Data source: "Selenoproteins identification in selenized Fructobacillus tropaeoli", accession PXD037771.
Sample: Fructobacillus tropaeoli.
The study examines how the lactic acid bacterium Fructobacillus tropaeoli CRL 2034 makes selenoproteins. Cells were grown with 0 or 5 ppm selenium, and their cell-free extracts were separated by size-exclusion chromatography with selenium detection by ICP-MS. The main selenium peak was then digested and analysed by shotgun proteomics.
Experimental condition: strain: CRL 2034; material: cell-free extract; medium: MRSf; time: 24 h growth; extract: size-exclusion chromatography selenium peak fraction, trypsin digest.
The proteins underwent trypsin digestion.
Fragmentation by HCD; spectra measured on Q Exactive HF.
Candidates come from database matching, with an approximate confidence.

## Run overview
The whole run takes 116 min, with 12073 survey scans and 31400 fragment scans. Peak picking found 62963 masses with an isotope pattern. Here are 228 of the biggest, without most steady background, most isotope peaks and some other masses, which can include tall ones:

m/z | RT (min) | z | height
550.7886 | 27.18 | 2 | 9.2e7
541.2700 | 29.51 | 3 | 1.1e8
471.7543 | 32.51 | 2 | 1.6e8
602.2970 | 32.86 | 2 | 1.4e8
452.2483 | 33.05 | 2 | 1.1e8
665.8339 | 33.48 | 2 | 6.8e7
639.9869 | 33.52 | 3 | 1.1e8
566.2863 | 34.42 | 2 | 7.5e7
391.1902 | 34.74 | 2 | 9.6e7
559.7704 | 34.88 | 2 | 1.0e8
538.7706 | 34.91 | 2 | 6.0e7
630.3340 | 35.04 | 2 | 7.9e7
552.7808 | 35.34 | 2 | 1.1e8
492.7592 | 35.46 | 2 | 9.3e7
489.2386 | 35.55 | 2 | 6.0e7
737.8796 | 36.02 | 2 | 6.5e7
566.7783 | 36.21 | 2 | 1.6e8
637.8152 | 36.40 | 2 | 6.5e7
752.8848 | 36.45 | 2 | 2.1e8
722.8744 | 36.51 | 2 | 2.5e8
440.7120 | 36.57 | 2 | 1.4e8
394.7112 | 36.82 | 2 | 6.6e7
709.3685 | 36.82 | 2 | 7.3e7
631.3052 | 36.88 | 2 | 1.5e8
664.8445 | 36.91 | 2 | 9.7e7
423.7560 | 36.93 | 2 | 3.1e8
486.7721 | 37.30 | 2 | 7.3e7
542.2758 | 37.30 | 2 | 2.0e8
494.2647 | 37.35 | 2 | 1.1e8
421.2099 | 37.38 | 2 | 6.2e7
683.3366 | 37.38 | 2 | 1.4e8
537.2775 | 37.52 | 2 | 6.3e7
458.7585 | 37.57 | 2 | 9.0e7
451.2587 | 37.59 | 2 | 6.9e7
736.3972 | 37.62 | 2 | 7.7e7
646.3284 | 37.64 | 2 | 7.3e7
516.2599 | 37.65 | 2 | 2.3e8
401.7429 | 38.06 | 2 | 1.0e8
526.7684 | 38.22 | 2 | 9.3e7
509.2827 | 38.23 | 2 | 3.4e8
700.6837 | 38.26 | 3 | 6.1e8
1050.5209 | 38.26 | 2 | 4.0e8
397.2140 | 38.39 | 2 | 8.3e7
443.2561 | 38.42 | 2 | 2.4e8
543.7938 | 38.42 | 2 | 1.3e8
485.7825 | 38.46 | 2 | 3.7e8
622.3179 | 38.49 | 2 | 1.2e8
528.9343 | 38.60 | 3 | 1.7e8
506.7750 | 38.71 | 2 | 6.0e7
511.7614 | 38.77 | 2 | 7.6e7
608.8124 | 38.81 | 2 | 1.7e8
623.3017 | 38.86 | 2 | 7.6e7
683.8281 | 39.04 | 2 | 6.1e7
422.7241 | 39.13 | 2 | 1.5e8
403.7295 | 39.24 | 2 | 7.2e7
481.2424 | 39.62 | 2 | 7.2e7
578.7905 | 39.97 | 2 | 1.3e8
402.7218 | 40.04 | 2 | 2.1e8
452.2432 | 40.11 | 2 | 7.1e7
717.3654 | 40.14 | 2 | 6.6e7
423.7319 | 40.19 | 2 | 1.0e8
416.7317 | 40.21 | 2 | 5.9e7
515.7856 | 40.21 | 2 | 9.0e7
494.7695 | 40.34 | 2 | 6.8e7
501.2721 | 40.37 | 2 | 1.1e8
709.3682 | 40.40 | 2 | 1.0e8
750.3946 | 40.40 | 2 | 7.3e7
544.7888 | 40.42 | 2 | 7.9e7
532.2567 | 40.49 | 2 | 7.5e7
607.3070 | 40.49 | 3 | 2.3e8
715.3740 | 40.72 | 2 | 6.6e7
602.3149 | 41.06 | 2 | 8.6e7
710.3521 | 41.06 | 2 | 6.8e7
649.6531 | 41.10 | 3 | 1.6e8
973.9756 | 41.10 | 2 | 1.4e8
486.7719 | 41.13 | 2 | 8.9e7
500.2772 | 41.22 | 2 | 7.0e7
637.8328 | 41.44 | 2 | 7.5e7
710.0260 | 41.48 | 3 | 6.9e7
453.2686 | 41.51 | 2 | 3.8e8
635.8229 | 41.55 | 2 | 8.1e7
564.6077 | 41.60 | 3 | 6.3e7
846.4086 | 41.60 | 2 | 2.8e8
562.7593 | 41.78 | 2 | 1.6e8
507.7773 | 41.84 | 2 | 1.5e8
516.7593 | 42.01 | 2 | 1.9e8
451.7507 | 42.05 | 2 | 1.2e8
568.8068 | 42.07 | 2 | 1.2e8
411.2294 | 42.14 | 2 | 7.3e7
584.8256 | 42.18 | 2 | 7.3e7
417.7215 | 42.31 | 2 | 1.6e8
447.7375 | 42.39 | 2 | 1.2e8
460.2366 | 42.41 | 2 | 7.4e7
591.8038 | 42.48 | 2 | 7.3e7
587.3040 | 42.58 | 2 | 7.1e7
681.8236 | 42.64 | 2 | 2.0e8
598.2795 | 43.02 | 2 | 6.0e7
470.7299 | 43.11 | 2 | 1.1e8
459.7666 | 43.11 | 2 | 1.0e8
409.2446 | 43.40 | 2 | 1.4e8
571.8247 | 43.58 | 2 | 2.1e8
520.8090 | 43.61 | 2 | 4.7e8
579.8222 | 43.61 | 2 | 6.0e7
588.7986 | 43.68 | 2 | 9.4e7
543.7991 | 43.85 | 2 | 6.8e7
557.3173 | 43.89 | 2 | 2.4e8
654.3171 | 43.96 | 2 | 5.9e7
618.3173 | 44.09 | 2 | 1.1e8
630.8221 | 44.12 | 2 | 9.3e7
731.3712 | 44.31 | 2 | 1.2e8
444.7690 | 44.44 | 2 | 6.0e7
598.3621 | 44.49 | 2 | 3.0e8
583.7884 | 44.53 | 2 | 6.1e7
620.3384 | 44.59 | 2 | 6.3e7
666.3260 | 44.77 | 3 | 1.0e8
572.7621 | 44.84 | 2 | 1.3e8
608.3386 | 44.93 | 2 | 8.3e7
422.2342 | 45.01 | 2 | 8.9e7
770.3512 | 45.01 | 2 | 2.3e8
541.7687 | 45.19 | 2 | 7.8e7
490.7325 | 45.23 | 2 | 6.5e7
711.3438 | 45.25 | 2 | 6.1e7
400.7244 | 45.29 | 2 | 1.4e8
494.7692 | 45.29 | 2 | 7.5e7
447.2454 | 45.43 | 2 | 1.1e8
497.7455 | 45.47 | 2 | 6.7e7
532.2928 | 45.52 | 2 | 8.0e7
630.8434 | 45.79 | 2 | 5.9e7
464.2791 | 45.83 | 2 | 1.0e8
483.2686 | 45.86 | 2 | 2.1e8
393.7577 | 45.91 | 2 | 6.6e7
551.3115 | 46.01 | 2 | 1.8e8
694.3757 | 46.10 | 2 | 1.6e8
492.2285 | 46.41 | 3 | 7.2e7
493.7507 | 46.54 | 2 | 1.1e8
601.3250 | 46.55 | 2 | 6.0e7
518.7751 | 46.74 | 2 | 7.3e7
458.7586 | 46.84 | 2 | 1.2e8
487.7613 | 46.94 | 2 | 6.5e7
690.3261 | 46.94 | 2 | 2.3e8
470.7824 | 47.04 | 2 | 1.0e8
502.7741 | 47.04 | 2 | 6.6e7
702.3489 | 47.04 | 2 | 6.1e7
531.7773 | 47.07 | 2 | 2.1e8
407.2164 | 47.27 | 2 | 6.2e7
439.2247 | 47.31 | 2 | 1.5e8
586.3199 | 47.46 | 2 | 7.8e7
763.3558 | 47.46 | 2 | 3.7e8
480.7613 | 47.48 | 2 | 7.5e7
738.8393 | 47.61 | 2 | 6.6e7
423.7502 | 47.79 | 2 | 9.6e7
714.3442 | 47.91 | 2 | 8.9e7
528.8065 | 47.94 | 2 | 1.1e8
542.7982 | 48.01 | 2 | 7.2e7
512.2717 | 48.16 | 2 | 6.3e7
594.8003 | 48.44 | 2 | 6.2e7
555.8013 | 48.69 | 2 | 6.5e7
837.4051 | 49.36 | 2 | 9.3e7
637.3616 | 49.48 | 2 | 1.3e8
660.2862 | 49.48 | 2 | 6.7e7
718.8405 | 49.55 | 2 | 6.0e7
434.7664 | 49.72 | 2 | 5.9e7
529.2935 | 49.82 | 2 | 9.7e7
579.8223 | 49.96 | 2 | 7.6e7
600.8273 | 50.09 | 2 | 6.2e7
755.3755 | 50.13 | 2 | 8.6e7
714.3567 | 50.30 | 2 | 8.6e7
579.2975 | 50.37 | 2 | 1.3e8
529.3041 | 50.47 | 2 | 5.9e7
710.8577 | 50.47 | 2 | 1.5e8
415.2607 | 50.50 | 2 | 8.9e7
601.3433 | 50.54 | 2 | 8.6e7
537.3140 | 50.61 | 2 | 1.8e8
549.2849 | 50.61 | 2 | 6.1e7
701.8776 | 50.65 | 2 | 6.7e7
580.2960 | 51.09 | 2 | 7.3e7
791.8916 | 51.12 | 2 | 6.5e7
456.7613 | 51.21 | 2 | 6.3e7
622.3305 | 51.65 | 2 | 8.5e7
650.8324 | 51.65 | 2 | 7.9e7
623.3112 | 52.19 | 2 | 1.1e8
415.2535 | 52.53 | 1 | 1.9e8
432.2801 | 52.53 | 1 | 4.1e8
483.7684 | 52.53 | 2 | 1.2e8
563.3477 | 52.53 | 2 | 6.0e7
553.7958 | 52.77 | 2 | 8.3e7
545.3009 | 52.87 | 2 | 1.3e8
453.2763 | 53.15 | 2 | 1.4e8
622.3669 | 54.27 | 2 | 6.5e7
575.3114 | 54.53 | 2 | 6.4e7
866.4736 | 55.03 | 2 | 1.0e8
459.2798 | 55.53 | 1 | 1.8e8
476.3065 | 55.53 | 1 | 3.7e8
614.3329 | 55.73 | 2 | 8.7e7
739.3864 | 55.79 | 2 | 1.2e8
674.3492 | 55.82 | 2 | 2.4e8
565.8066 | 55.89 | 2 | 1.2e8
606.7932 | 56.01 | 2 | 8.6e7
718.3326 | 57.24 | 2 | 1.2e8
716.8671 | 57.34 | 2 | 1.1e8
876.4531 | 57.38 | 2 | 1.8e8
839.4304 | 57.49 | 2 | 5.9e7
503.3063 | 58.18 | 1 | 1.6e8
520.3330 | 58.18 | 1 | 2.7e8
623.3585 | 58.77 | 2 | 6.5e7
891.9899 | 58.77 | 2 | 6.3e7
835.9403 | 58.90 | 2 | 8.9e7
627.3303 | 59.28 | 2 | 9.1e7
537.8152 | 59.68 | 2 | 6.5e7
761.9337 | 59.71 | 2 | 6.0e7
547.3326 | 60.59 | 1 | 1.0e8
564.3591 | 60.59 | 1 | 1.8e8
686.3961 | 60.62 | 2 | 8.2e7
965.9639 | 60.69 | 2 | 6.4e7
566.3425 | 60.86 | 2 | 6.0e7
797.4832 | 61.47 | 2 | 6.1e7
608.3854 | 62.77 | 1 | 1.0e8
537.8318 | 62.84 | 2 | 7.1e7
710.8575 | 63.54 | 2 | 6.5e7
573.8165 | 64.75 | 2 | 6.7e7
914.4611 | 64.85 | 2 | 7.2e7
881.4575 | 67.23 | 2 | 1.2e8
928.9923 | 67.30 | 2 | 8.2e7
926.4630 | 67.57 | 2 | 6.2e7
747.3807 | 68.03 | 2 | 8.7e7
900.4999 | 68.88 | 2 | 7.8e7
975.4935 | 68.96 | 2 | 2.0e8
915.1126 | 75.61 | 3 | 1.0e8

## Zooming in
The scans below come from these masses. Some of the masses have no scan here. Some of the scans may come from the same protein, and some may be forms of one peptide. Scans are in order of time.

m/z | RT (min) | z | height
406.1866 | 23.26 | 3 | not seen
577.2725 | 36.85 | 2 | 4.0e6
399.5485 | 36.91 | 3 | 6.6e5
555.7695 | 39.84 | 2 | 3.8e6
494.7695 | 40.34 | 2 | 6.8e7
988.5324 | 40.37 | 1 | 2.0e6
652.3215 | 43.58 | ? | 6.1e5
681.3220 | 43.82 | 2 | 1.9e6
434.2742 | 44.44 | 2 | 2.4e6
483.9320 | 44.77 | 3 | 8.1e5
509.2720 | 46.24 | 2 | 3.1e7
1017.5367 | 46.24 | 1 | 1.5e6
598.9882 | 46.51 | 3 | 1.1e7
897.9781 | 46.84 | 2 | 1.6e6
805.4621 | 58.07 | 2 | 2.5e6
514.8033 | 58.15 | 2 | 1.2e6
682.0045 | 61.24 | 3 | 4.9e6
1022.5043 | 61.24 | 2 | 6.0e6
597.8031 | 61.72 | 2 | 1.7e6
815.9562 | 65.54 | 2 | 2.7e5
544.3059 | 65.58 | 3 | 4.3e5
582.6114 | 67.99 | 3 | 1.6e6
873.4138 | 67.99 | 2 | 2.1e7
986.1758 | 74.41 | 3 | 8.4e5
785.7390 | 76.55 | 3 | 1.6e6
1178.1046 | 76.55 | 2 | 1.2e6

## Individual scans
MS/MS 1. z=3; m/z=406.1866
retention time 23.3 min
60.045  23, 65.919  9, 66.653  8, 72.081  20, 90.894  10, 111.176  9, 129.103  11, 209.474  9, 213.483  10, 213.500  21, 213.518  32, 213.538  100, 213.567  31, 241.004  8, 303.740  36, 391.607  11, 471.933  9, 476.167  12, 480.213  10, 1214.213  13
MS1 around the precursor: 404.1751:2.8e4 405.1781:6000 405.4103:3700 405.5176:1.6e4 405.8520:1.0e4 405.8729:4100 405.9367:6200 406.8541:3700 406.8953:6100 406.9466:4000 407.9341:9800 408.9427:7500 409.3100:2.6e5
Fragment matches: none
Match: no reliable match

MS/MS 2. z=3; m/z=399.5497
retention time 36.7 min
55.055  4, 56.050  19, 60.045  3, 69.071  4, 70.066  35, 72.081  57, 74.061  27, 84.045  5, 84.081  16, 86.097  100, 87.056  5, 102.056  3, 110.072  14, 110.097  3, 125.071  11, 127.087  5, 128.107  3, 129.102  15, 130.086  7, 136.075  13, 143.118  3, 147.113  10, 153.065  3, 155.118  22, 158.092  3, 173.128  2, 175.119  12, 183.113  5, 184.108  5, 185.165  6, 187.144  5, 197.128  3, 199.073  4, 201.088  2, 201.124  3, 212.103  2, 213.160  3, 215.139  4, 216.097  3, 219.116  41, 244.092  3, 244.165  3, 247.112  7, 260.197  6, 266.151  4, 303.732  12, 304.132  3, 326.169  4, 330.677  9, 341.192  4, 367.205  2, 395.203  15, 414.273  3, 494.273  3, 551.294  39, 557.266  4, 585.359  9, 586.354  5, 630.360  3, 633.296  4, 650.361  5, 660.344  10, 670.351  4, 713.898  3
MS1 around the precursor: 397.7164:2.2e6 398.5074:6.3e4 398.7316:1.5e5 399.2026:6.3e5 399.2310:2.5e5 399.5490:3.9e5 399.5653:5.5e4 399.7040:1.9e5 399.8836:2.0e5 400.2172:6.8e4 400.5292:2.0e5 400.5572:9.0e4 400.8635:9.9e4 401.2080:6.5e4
Fragment matches: none
Match: no reliable match

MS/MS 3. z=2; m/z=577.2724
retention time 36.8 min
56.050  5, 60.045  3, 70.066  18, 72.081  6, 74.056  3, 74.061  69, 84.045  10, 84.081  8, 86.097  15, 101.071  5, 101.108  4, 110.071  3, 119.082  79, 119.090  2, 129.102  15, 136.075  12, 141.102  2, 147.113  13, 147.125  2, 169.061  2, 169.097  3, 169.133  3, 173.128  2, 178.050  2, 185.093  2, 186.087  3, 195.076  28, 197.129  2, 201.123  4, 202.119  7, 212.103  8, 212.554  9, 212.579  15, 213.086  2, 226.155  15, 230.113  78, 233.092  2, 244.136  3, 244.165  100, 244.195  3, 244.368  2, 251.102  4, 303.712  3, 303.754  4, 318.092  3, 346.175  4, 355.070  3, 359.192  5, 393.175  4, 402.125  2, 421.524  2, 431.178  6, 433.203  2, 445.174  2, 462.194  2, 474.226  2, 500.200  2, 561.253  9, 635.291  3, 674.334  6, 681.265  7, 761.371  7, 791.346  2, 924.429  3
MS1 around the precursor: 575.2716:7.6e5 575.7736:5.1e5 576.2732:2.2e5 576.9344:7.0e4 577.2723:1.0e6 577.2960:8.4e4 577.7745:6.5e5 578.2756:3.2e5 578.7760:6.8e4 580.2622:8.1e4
Fragment matches:
244.17,y2
230.11,b2
74.06,a1
70.07,Imm-P
86.10,Imm-L/I
129.10,y1-18
226.16,y2-18
147.11,y1
136.08,Imm-Y
84.05,Imm-Q-17
561.25,y5
84.08,Imm-K-17
212.10,b2-18
202.12,a2
761.37,y7
431.18,int LSDD
674.33,y6
359.19,y3
101.07,Imm-Q
101.11,Imm-K
201.12,int SL
251.10,int YS
393.18,b3
318.09,int SDD
924.43,y8
60.05,Imm-S
233.09,int YS-18
213.09,b2-17
173.13,int SL-28
462.19,b4-18
Match: TQYSLSDDPK
Estimated probability: 99%

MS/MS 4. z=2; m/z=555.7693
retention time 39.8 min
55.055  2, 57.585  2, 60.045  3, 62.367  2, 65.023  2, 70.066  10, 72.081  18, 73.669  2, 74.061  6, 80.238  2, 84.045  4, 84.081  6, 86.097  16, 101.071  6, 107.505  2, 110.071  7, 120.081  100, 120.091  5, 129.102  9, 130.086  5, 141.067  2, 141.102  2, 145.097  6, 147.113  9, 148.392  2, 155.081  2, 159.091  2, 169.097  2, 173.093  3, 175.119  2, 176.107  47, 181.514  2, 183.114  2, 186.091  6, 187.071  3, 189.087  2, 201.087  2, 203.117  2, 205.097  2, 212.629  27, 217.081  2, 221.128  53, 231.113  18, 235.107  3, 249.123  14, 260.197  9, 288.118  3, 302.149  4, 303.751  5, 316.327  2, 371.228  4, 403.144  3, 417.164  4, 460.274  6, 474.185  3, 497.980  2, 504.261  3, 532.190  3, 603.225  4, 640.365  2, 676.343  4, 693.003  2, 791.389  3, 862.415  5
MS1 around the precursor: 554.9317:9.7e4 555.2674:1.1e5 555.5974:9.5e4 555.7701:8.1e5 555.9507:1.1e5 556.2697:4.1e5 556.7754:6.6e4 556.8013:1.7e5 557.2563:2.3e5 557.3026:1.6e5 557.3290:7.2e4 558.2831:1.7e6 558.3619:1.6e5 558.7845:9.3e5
Fragment matches:
120.08,Imm-F
221.13,a2
231.11,b2-18
86.10,Imm-L/I
249.12,b2
129.10,y1-18
147.11,y1
260.20,y2
84.08,Imm-K-17
74.06,Imm-T
460.27,y4
145.10,int TA-28
130.09,y1-17
862.42,y8
371.23,y3-18
676.34,y6
84.05,Imm-E-18
417.16,int TDAE
302.15,b3-18
173.09,int TA
791.39,y7
403.14,int ADTD
288.12,int TAD
187.07,int AD
201.09,int AE
189.09,int DT-28
155.08,int TA-18
217.08,int DT
Match: FTADTDAEIK
Estimated probability: 99%

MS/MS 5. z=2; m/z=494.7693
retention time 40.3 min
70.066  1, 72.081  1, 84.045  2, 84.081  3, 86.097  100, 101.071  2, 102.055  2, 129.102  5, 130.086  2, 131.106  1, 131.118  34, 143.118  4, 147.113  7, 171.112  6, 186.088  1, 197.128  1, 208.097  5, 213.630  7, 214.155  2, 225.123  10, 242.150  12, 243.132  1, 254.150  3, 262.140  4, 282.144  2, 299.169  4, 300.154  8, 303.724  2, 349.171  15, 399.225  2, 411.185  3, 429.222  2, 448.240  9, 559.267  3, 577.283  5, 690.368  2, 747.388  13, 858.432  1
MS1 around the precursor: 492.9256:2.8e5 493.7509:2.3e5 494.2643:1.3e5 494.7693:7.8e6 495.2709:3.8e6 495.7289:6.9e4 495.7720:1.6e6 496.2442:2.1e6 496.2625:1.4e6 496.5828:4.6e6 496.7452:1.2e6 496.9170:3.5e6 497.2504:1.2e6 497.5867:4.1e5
Fragment matches:
86.10,Imm-L/I
349.17,y3
747.39,y7
242.15,b2
225.12,b2-17
448.24,y4
300.15,int GIE
147.11,y1
171.11,int GI
577.28,y5
129.10,y1-18
262.14,y2
299.17,b3
143.12,int GI-28
84.08,Imm-K-17
559.27,y5-18
130.09,y1-17
84.05,Imm-E-18
399.23,int GIEV
101.07,Imm-Q
282.14,b3-17
429.22,y8-18^2
214.16,a2
690.37,y6
102.06,Imm-E
186.09,int QG
72.08,Imm-V
243.13,int IE
Match: LQGIEVSDK
Estimated probability: 99%

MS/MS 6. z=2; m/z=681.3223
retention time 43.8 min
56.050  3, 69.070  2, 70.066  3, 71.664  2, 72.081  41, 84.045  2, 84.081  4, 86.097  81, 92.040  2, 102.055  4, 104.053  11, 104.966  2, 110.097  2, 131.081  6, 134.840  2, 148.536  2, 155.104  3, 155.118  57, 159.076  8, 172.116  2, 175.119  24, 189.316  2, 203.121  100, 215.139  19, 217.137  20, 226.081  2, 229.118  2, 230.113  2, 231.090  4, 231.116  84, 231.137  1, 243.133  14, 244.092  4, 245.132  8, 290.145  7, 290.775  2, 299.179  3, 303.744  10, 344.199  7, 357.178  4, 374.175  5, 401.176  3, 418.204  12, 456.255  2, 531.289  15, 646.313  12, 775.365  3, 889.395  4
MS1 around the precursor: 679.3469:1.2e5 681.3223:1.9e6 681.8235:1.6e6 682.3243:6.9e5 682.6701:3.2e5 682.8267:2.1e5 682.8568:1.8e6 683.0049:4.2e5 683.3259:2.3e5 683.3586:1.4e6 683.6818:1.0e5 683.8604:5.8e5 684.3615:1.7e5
Fragment matches:
203.12,a2
231.12,b2
86.10,Imm-L/I
72.08,Imm-V
175.12,y1
217.14,int MI-28
215.14,int IE-28
531.29,y4
243.13,int IE
418.20,y3
646.31,y5
104.05,Imm-M
245.13,int MI
344.20,b3
290.15,y2
374.18,int MIE
244.09,int EN
102.06,Imm-E
889.40,y7
357.18,int IEN
775.37,y6
401.18,y3-17
84.05,Imm-E-18
229.12,int DL
226.08,int EN-18
Match: VMIENEDLQDR
Estimated probability: 99%

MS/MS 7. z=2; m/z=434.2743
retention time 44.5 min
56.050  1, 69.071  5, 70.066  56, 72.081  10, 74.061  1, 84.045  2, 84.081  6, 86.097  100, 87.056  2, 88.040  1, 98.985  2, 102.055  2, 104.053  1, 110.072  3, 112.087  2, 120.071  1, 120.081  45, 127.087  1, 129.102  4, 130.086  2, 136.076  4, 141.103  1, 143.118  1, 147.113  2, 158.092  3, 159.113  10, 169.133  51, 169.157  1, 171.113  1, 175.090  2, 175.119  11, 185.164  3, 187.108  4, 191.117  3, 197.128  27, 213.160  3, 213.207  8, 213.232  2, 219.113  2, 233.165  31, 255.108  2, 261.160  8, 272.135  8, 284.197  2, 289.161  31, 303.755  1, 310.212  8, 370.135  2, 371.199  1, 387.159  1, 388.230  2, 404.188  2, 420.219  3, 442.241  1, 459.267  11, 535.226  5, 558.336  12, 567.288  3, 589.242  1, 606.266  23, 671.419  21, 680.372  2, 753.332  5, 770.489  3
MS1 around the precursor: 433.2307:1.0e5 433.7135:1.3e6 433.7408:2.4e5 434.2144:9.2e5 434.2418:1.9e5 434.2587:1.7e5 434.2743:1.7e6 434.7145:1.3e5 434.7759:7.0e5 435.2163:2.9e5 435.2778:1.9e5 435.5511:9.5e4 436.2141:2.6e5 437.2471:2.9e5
Fragment matches:
86.10,Imm-L/I
70.07,Imm-P
169.13,a2
289.16,y2
197.13,b2
671.42,y6
558.34,y5
459.27,y4
175.12,y1
72.08,Imm-V
310.21,b3
272.14,y2-17
185.16,int VL-28
770.49,y7
158.09,y1-17
213.16,int VL
388.23,y3
112.09,Imm-R-17
87.06,Imm-N
284.20,int LVA
171.11,int VA
143.12,int VA-28
442.24,y4-17
Match: PVLVAVNR
Estimated probability: 99%

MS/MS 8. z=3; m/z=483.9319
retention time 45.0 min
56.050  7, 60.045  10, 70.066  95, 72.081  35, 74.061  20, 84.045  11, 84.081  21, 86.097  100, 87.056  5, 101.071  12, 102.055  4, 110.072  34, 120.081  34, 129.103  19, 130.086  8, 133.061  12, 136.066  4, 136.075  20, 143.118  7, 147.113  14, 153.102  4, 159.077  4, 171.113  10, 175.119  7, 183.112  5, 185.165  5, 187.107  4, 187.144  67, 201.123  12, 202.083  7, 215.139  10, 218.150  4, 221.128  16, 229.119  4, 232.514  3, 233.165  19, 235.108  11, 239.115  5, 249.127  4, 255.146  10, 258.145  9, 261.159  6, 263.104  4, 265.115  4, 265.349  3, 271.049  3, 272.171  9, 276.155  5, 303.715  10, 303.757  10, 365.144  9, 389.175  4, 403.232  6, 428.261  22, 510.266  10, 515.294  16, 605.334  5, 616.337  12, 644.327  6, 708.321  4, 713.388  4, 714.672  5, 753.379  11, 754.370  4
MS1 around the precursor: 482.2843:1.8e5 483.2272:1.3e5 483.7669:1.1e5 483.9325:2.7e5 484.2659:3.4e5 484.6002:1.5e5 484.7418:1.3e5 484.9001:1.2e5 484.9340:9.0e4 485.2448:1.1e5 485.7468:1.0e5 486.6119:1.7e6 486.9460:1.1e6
Fragment matches:
86.10,Imm-L/I
70.07,Imm-P
187.14,int TI-28
72.08,Imm-V
110.07,Imm-H
428.26,y4
74.06,Imm-T
515.29,y5
616.34,y6
753.38,y8-17
215.14,int TI
510.27,b5
171.11,int IG
60.05,Imm-S
255.15,y2-17
272.17,y2
175.12,y1
143.12,int IG-28
239.12,b2
605.33,b6-18
713.39,y7
Match: HTTIGLGGPTSGVPR
Estimated probability: 99%

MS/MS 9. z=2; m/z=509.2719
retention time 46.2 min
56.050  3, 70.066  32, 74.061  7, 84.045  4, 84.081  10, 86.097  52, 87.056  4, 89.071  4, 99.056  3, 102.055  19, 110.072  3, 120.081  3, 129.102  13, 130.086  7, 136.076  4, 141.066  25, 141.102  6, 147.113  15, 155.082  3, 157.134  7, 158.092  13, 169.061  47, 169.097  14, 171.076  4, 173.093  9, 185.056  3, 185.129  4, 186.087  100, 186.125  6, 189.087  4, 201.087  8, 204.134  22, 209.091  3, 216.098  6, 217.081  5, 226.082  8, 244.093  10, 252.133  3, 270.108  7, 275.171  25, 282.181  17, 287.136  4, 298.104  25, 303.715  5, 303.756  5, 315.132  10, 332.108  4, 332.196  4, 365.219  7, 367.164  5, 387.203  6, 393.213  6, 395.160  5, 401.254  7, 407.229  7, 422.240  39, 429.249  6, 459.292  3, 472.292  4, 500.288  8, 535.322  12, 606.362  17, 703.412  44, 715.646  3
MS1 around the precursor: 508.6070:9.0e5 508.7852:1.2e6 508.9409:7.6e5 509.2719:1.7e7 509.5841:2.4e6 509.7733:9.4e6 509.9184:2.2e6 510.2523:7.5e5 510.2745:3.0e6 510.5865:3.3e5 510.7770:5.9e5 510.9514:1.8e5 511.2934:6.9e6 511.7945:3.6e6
Fragment matches:
186.09,b2
86.10,Imm-L/I
169.06,b2-17
703.41,y7
422.24,y4
70.07,Imm-P
298.10,b3-17
275.17,y3
204.13,y2
102.06,Imm-E
606.36,y6
282.18,int PAL
147.11,y1
169.10,int PA
129.10,y1-18
158.09,a2
535.32,y5
315.13,b3
244.09,int NE
84.08,Imm-K-17
226.08,int NE-18
500.29,int PALFA
157.13,int AL-28
130.09,y1-17
429.25,int PALF
141.10,int PA-28
186.13,y2-18
216.10,int NE-28
395.16,b4-17
84.05,Imm-E-18
87.06,Imm-N
185.13,int AL
287.14,a3
332.20,int ALF
120.08,Imm-F
Match: ANEPALFAGK
Estimated probability: 99%

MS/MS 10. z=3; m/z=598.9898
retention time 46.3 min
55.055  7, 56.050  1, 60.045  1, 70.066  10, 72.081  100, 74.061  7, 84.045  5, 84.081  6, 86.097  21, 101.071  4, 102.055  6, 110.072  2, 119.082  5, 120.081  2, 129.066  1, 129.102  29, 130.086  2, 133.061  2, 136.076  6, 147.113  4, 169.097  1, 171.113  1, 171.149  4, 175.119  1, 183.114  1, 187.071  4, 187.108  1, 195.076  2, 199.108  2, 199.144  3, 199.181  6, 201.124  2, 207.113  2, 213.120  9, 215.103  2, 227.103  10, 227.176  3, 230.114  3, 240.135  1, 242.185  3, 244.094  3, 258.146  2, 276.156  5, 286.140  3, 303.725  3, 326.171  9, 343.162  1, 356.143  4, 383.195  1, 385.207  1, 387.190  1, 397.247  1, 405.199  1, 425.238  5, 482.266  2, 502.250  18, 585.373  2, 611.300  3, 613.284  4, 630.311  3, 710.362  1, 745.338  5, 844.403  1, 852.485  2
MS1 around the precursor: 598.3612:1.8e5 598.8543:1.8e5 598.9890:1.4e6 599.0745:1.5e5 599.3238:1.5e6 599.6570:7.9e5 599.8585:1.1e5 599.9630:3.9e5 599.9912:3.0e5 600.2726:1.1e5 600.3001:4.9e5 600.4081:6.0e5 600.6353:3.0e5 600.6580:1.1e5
Fragment matches:
72.08,Imm-V
129.10,y1-18
86.10,Imm-L/I
502.25,y4
70.07,Imm-P
227.10,int PE
326.17,int PEV
74.06,y1^2
102.06,Imm-E
84.08,Imm-K-17
745.34,y6
84.05,Imm-E-18
276.16,y2
425.24,int PEVV
147.11,y1
187.07,int GE
613.28,y5-17
101.07,Imm-Q
356.14,int PEE
171.15,int VV-28
242.19,b2
244.09,int DQ
286.14,int VGE
199.14,int VV
630.31,y5
199.11,int PE-28
130.09,y1-17
482.27,int PEVVG
258.15,y2-18
215.10,int VD
852.49,b8
187.11,int VD-28
405.20,y3
343.16,int VDQ
385.21,int EVVG
844.40,y7
387.19,y3-18
Match: IKPEVVGEVVDQPEEK
Estimated probability: 99%

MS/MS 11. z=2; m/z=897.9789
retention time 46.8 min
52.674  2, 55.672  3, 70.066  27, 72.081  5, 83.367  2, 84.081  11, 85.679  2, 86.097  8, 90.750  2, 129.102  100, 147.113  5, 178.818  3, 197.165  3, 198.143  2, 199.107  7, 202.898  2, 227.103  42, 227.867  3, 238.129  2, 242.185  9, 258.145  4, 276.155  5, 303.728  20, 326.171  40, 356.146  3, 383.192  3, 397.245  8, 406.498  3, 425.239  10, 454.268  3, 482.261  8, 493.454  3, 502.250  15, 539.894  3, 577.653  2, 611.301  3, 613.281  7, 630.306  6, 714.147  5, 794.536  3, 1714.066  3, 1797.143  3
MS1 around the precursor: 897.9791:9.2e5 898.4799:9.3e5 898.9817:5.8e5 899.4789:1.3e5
Same neutral mass as scan 10, at another charge. The peaks in common include scan 10's b2, y1, y2, y4 and y5.
Fragment matches:
129.10,y1-18
326.17,int PEV
70.07,Imm-P
502.25,y4
84.08,Imm-K-17
425.24,int PEVV
242.19,b2
86.10,Imm-L/I
482.26,int PEVVG
613.28,y5-17
630.31,y5
147.11,y1
276.16,y2
72.08,Imm-V
258.15,y2-18
454.27,int KPEV
611.30,int PEVVGE
356.15,int PEE
Match: IKPEVVGEVVDQPEEK
Estimated probability: 90%

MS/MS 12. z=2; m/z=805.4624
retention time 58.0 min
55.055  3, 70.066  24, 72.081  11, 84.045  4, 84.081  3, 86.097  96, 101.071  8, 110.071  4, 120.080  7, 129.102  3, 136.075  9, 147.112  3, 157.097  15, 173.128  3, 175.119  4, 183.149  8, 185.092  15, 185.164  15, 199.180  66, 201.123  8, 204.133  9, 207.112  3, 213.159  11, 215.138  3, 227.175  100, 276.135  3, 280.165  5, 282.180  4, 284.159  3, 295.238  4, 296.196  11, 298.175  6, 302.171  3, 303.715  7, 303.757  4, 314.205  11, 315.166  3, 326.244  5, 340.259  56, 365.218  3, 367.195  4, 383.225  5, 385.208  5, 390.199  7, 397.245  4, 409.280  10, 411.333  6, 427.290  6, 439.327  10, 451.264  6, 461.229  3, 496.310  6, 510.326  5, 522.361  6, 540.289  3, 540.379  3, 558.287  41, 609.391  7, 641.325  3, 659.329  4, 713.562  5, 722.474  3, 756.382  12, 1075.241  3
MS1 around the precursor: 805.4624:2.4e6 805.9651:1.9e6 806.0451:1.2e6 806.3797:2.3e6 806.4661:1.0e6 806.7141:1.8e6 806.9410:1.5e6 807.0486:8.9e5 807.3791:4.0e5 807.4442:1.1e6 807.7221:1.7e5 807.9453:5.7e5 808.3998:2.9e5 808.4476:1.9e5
Fragment matches:
227.18,b2
86.10,Imm-L/I
199.18,a2
340.26,b3
558.29,y6
70.07,Imm-P
185.16,int LV-28
756.38,y8
72.08,Imm-V
213.16,int LV
314.21,int LVT
296.20,int LVT-18
439.33,b4
204.13,y2
201.12,int VT
609.39,b6-18
390.20,y4
411.33,a4
427.29,int ILVT
522.36,b5-18
326.24,int ILV
84.05,Imm-E-18
659.33,y7
367.20,int PTPA
540.38,b5
173.13,int VT-28
284.16,int TSI-18
147.11,y1
722.47,b7-18
129.10,y1-18
84.08,Imm-K-17
315.17,y3-18
641.33,y7-18
461.23,y5
302.17,int TSI
Match: LILVTSINPTPAGEGK
Estimated probability: 99%

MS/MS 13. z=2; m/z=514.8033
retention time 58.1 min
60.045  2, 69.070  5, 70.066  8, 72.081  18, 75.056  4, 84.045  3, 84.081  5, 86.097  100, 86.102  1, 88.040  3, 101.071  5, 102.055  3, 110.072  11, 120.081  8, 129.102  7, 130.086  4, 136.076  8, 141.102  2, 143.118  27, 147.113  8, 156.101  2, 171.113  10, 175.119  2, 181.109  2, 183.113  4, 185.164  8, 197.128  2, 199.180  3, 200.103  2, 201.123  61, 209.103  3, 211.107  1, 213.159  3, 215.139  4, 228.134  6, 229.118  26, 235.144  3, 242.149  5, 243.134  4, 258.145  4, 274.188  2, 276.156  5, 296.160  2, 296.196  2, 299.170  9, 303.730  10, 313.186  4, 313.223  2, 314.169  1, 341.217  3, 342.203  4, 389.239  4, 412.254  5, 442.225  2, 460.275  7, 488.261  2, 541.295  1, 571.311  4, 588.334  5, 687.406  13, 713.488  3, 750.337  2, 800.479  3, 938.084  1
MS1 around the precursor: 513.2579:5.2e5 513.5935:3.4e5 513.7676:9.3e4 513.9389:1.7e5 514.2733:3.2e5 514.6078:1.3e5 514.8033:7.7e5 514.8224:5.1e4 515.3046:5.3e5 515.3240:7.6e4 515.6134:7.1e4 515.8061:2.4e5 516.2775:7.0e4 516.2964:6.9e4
Fragment matches:
86.10,Imm-L/I
201.12,a2
229.12,b2
72.08,Imm-V
687.41,y6
299.17,int VQA
147.11,y1
185.16,int IV-28
460.28,y4
129.10,y1-18
84.08,Imm-K-17
276.16,y2
588.33,y5
101.07,Imm-Q
571.31,y5-17
342.20,b3
389.24,y3
243.13,int LE
215.14,int LE-28
313.19,int QAL
258.15,y2-18
130.09,y1-17
84.05,Imm-E-18
88.04,a1
102.06,Imm-E
213.16,int IV
800.48,y7
200.10,int QA
296.16,int ALE-18
314.17,int ALE
211.11,b2-18
Match: DLIVQALEK
Estimated probability: 99%
Probable second peptide in the scan: GIGLAVAHAFDNAGAR (3+, m/z 513.94): b2 171.11, y1 175.12, b3 228.13, b4 341.22, b5 412.25, y5 488.26

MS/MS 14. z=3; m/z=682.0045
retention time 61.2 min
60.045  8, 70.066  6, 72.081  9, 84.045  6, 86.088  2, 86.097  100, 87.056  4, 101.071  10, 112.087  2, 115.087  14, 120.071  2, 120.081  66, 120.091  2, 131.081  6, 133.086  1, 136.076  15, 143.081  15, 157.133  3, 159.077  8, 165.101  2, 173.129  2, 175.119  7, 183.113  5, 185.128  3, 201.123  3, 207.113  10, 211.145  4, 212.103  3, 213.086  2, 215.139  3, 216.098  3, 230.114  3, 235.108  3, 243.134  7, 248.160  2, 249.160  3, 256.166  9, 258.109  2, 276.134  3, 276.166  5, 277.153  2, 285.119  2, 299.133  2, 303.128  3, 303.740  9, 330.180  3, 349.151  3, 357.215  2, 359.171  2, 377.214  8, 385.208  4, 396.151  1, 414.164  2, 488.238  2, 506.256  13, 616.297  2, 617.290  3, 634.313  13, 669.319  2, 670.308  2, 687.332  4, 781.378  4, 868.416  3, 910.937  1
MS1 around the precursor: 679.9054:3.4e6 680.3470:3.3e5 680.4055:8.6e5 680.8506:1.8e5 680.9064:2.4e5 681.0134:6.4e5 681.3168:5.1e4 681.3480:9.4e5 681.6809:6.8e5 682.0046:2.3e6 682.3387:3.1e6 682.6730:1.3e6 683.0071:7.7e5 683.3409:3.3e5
Fragment matches:
86.10,Imm-L/I
120.08,Imm-F
143.08,b2
115.09,a2
634.31,y5
506.26,y4
207.11,int SF-28
101.07,Imm-Q
256.17,b3
60.05,Imm-S
377.21,y3
159.08,int SA
175.12,y1
243.13,int LE
131.08,int SA-28
84.05,Imm-E-18
183.11,int LS-18
276.17,y2
781.38,y6
87.06,Imm-N
385.21,b4
687.33,b7
235.11,int SF
349.15,int NSF
617.29,y5-17
215.14,int LE-28
276.13,int FQ
868.42,y7
157.13,int AL-28
185.13,int AL
230.11,int SAA
201.12,int LS
303.13,int TNS
212.10,int SAA-18
216.10,int TN
669.32,b7-18
357.22,a4
285.12,int TNS-18
670.31,b7-17
112.09,Imm-R-17
258.11,int QE
173.13,int LS-28
Match: AALETNSFLSAASFQETTR
Estimated probability: 99%

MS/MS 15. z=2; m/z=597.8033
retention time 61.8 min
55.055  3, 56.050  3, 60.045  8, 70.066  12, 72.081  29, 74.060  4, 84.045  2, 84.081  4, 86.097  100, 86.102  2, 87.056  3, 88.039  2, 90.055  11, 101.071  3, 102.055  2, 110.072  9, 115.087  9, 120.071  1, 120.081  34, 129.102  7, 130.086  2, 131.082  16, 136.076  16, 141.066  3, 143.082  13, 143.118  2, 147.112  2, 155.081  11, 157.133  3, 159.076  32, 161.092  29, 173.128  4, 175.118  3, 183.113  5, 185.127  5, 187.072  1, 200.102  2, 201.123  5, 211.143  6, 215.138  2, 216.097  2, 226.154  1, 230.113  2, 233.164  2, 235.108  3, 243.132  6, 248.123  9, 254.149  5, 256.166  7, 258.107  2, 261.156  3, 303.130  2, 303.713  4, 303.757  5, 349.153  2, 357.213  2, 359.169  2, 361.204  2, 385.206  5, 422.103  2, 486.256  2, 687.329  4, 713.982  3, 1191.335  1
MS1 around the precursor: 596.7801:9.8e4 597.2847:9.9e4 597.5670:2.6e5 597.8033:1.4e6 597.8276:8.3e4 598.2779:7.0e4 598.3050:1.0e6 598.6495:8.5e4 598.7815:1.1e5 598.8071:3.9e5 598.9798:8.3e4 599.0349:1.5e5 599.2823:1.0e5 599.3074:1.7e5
Relative to scan 14, the neutral mass is about 849.40 Da lighter. The peaks in common include scan 14's b2, b3, b4 and b7.
Fragment matches:
86.10,Imm-L/I
120.08,Imm-F
159.08,int SA
161.09,y2
131.08,int SA-28
143.08,b2
90.06,y1
248.12,y3
115.09,a2
60.05,Imm-S
256.17,b3
243.13,int LE
183.11,int LS-18
385.21,b4
201.12,int LS
185.13,int AL
173.13,int LS-28
687.33,b7
74.06,Imm-T
157.13,int AL-28
235.11,int SF
87.06,Imm-N
141.07,int SA-18
102.06,Imm-E
215.14,int LE-28
84.05,Imm-E-18
361.20,y4
303.13,int TNS
486.26,b5
216.10,int TN
230.11,y3-18
349.15,int NSF
357.21,a4
Match: AALETNSFLSAA
Estimated probability: 99%

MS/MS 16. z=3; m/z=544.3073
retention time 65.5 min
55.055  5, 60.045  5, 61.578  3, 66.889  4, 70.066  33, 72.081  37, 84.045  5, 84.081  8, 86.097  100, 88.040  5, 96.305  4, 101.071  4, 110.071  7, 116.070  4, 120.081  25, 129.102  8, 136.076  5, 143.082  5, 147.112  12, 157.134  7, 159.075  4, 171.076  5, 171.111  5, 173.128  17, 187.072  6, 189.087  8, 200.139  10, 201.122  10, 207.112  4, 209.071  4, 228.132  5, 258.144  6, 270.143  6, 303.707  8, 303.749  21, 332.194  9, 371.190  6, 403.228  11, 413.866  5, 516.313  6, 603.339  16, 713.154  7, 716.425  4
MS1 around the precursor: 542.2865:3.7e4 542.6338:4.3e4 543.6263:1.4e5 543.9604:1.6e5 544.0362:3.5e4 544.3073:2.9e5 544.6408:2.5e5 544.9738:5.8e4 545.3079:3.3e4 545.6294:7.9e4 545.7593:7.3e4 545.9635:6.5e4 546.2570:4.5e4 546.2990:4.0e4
Fragment matches:
86.10,Imm-L/I
72.08,Imm-V
173.13,int TV-28
603.34,y6
147.11,y1
403.23,y4
201.12,int TV
332.19,y3
84.08,Imm-K-17
129.10,y1-18
189.09,b2
516.31,y5
371.19,b4-18
270.14,b3-18
187.07,int AD
258.14,y2-17
84.05,Imm-Q-17
88.04,Imm-D
171.08,b2-18
171.11,int GL
60.05,a1
716.43,y7
101.07,Imm-Q
159.08,int AD-28
Match: STVTVGLADALSLAGQK
Estimated probability: 90%

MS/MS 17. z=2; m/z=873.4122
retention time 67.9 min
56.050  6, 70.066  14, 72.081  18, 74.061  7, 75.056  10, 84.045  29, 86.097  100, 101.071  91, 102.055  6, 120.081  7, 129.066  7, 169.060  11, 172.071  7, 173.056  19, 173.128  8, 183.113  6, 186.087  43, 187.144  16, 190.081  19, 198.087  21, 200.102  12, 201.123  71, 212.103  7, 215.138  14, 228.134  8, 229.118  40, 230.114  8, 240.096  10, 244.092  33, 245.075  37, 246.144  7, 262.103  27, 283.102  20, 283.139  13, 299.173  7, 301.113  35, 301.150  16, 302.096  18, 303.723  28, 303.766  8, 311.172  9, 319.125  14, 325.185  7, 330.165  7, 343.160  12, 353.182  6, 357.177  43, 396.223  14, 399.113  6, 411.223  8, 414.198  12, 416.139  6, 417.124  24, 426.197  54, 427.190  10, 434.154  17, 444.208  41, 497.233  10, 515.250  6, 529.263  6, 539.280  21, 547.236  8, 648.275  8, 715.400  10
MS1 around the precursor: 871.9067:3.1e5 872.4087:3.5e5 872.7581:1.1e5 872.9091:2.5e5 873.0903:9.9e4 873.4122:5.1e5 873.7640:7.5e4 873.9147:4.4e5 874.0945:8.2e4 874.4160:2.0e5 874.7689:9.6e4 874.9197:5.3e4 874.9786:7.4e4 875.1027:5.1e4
Fragment matches:
86.10,Imm-L/I
101.07,Imm-Q
201.12,a2
426.20,b4-18
186.09,int GQ
357.18,b3
444.21,b4
229.12,b2
245.08,y2-17
301.11,y3-18
244.09,y2-18
84.05,Imm-Q-17
262.10,y2
417.12,y4-17
539.28,b5-18
173.06,int DG
72.08,Imm-V
302.10,y3-17
434.15,y4
187.14,int TI-28
301.15,int AQT
319.13,y3
215.14,int TI
283.14,int AQT-18
343.16,int DQV
200.10,int AQ
414.20,int DQVA
228.13,int QV
547.24,y5
648.28,y6
230.11,int QT
74.06,Imm-T
212.10,int QT-18
330.17,int TID
299.17,int QVA
416.14,y4-18
Match: DIQSLDQVAQTIDGQD
Estimated probability: 99%

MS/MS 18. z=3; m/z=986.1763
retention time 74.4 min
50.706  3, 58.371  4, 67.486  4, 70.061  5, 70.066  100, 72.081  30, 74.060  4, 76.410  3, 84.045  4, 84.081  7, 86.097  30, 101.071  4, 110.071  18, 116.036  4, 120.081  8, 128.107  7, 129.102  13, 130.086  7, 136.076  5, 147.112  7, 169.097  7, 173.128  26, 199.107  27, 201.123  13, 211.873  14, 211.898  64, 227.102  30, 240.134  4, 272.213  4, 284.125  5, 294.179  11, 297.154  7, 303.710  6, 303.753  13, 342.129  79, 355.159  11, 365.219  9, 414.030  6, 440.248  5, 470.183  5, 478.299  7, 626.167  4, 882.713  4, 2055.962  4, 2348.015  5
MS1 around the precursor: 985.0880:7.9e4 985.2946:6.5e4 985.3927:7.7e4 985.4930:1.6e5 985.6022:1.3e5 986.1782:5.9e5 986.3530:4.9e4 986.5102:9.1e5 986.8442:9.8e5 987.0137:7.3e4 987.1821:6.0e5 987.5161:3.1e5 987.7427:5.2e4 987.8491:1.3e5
Fragment matches:
70.07,Imm-P
342.13,int PED
72.08,Imm-V
227.10,int PE
86.10,Imm-L/I
199.11,int TP
173.13,a2
110.07,Imm-H
201.12,b2
129.10,y1-18
355.16,int DPAA
294.18,y2
365.22,y3
120.08,Imm-F
297.15,int PAQ
169.10,int PA
147.11,y1
478.30,y4
84.08,Imm-K-17
130.09,y1-17
284.13,int DPA
136.08,Imm-Y
101.07,Imm-Q
84.05,Imm-E-18
74.06,y1^2
240.13,int PAA
Match: VTPEDPAADLVGGFELAHLSYPAQLAFK
Estimated probability: 60%

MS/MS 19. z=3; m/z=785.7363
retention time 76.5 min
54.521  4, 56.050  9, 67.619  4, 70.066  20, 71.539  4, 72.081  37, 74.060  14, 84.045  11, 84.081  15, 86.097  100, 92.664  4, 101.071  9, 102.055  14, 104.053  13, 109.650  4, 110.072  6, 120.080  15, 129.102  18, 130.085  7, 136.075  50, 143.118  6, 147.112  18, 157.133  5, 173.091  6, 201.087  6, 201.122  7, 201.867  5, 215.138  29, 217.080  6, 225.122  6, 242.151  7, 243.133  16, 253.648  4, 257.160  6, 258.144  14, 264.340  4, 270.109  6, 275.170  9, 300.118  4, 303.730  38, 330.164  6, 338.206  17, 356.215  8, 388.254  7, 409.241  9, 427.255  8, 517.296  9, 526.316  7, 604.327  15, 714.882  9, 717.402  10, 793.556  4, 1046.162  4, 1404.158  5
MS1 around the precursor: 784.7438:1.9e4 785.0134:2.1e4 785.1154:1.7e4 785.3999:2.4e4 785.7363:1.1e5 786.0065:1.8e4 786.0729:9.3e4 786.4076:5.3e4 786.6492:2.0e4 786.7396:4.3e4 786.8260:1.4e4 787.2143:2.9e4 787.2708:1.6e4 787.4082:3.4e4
Fragment matches:
86.10,Imm-L/I
136.08,Imm-Y
72.08,Imm-V
215.14,a2
129.10,y1-18
147.11,y1
338.21,b3-18
243.13,b2
84.08,Imm-K-17
604.33,y5
74.06,y1^2
102.06,a1
258.14,y2-17
104.05,Imm-M
84.05,Imm-E-18
717.40,y6
101.07,Imm-Q
409.24,b4-18
275.17,y2
517.30,y4
427.26,b4
356.22,b3
526.32,b5
130.09,y1-17
201.12,int VT
242.15,int IQ
388.25,y3
225.12,b2-18
201.09,int AE
217.08,int TD
257.16,y2-18
173.09,int TA
330.16,int DTL
Match: ELLAVTDTLTAESYMLSEIQK
Estimated probability: 99%

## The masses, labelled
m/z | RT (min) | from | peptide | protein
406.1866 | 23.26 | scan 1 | no label | -
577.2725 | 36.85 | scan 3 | TQYSLSDDPK | fhs
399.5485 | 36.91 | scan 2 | no label | -
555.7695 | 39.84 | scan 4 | FTADTDAEIK | fhs
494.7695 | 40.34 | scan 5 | LQGIEVSDK | rpoC
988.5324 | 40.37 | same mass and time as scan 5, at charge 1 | LQGIEVSDK | rpoC
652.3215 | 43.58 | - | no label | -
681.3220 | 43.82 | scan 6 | VMIENEDLQDR | mecA
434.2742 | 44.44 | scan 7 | PVLVAVNR | fhs
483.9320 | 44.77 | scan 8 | HTTIGLGGPTSGVPR | fhs
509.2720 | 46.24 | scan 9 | ANEPALFAGK | rpoC
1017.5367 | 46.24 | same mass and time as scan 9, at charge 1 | ANEPALFAGK | rpoC
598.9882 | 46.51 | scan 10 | IKPEVVGEVVDQPEEK | rpoC
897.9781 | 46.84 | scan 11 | IKPEVVGEVVDQPEEK | rpoC
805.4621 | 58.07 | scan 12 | LILVTSINPTPAGEGK | fhs
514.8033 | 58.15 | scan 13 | DLIVQALEK | tRNA (Uracil-5-)-methyltransferase related enzyme (A0A3F3HCM2)
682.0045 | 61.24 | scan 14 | AALETNSFLSAASFQETTR | rpoC
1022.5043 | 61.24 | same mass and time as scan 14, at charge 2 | AALETNSFLSAASFQETTR | rpoC
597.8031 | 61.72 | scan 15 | AALETNSFLSAA | rpoC
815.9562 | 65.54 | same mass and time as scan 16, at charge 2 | STVTVGLADALSLAGQK | fhs
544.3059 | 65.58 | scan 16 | STVTVGLADALSLAGQK | fhs
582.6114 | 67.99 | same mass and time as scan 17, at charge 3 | DIQSLDQVAQTIDGQD | rpoC
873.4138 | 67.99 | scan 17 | DIQSLDQVAQTIDGQD | rpoC
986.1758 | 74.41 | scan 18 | VTPEDPAADLVGGFELAHLSYPAQLAFK (uncertain) | tRNA (Uracil-5-)-methyltransferase related enzyme (A0A3F3HCM2), if the peptide is right
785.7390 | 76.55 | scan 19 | ELLAVTDTLTAESYMLSEIQK | rpoC
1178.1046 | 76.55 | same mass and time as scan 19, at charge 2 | ELLAVTDTLTAESYMLSEIQK | rpoC

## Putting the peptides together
- Scans 3, 4, 7, 8, 12 and 16: 6 peptides of Formate--tetrahydrofolate ligase (fhs, A0A3F3H3C6). These scans cover residues 57-89, 177-191, 374-391 and 490-499 of its 557 residues.
- Scans 5, 9, 10, 11, 14, 15, 17 and 19: 7 peptides of DNA-directed RNA polymerase subunit beta' (rpoC, A0A3F3H2A3). These scans cover residues 1036-1056, 1060-1068, 1105-1114, 1129-1147 and 1186-1217 of its 1217 residues.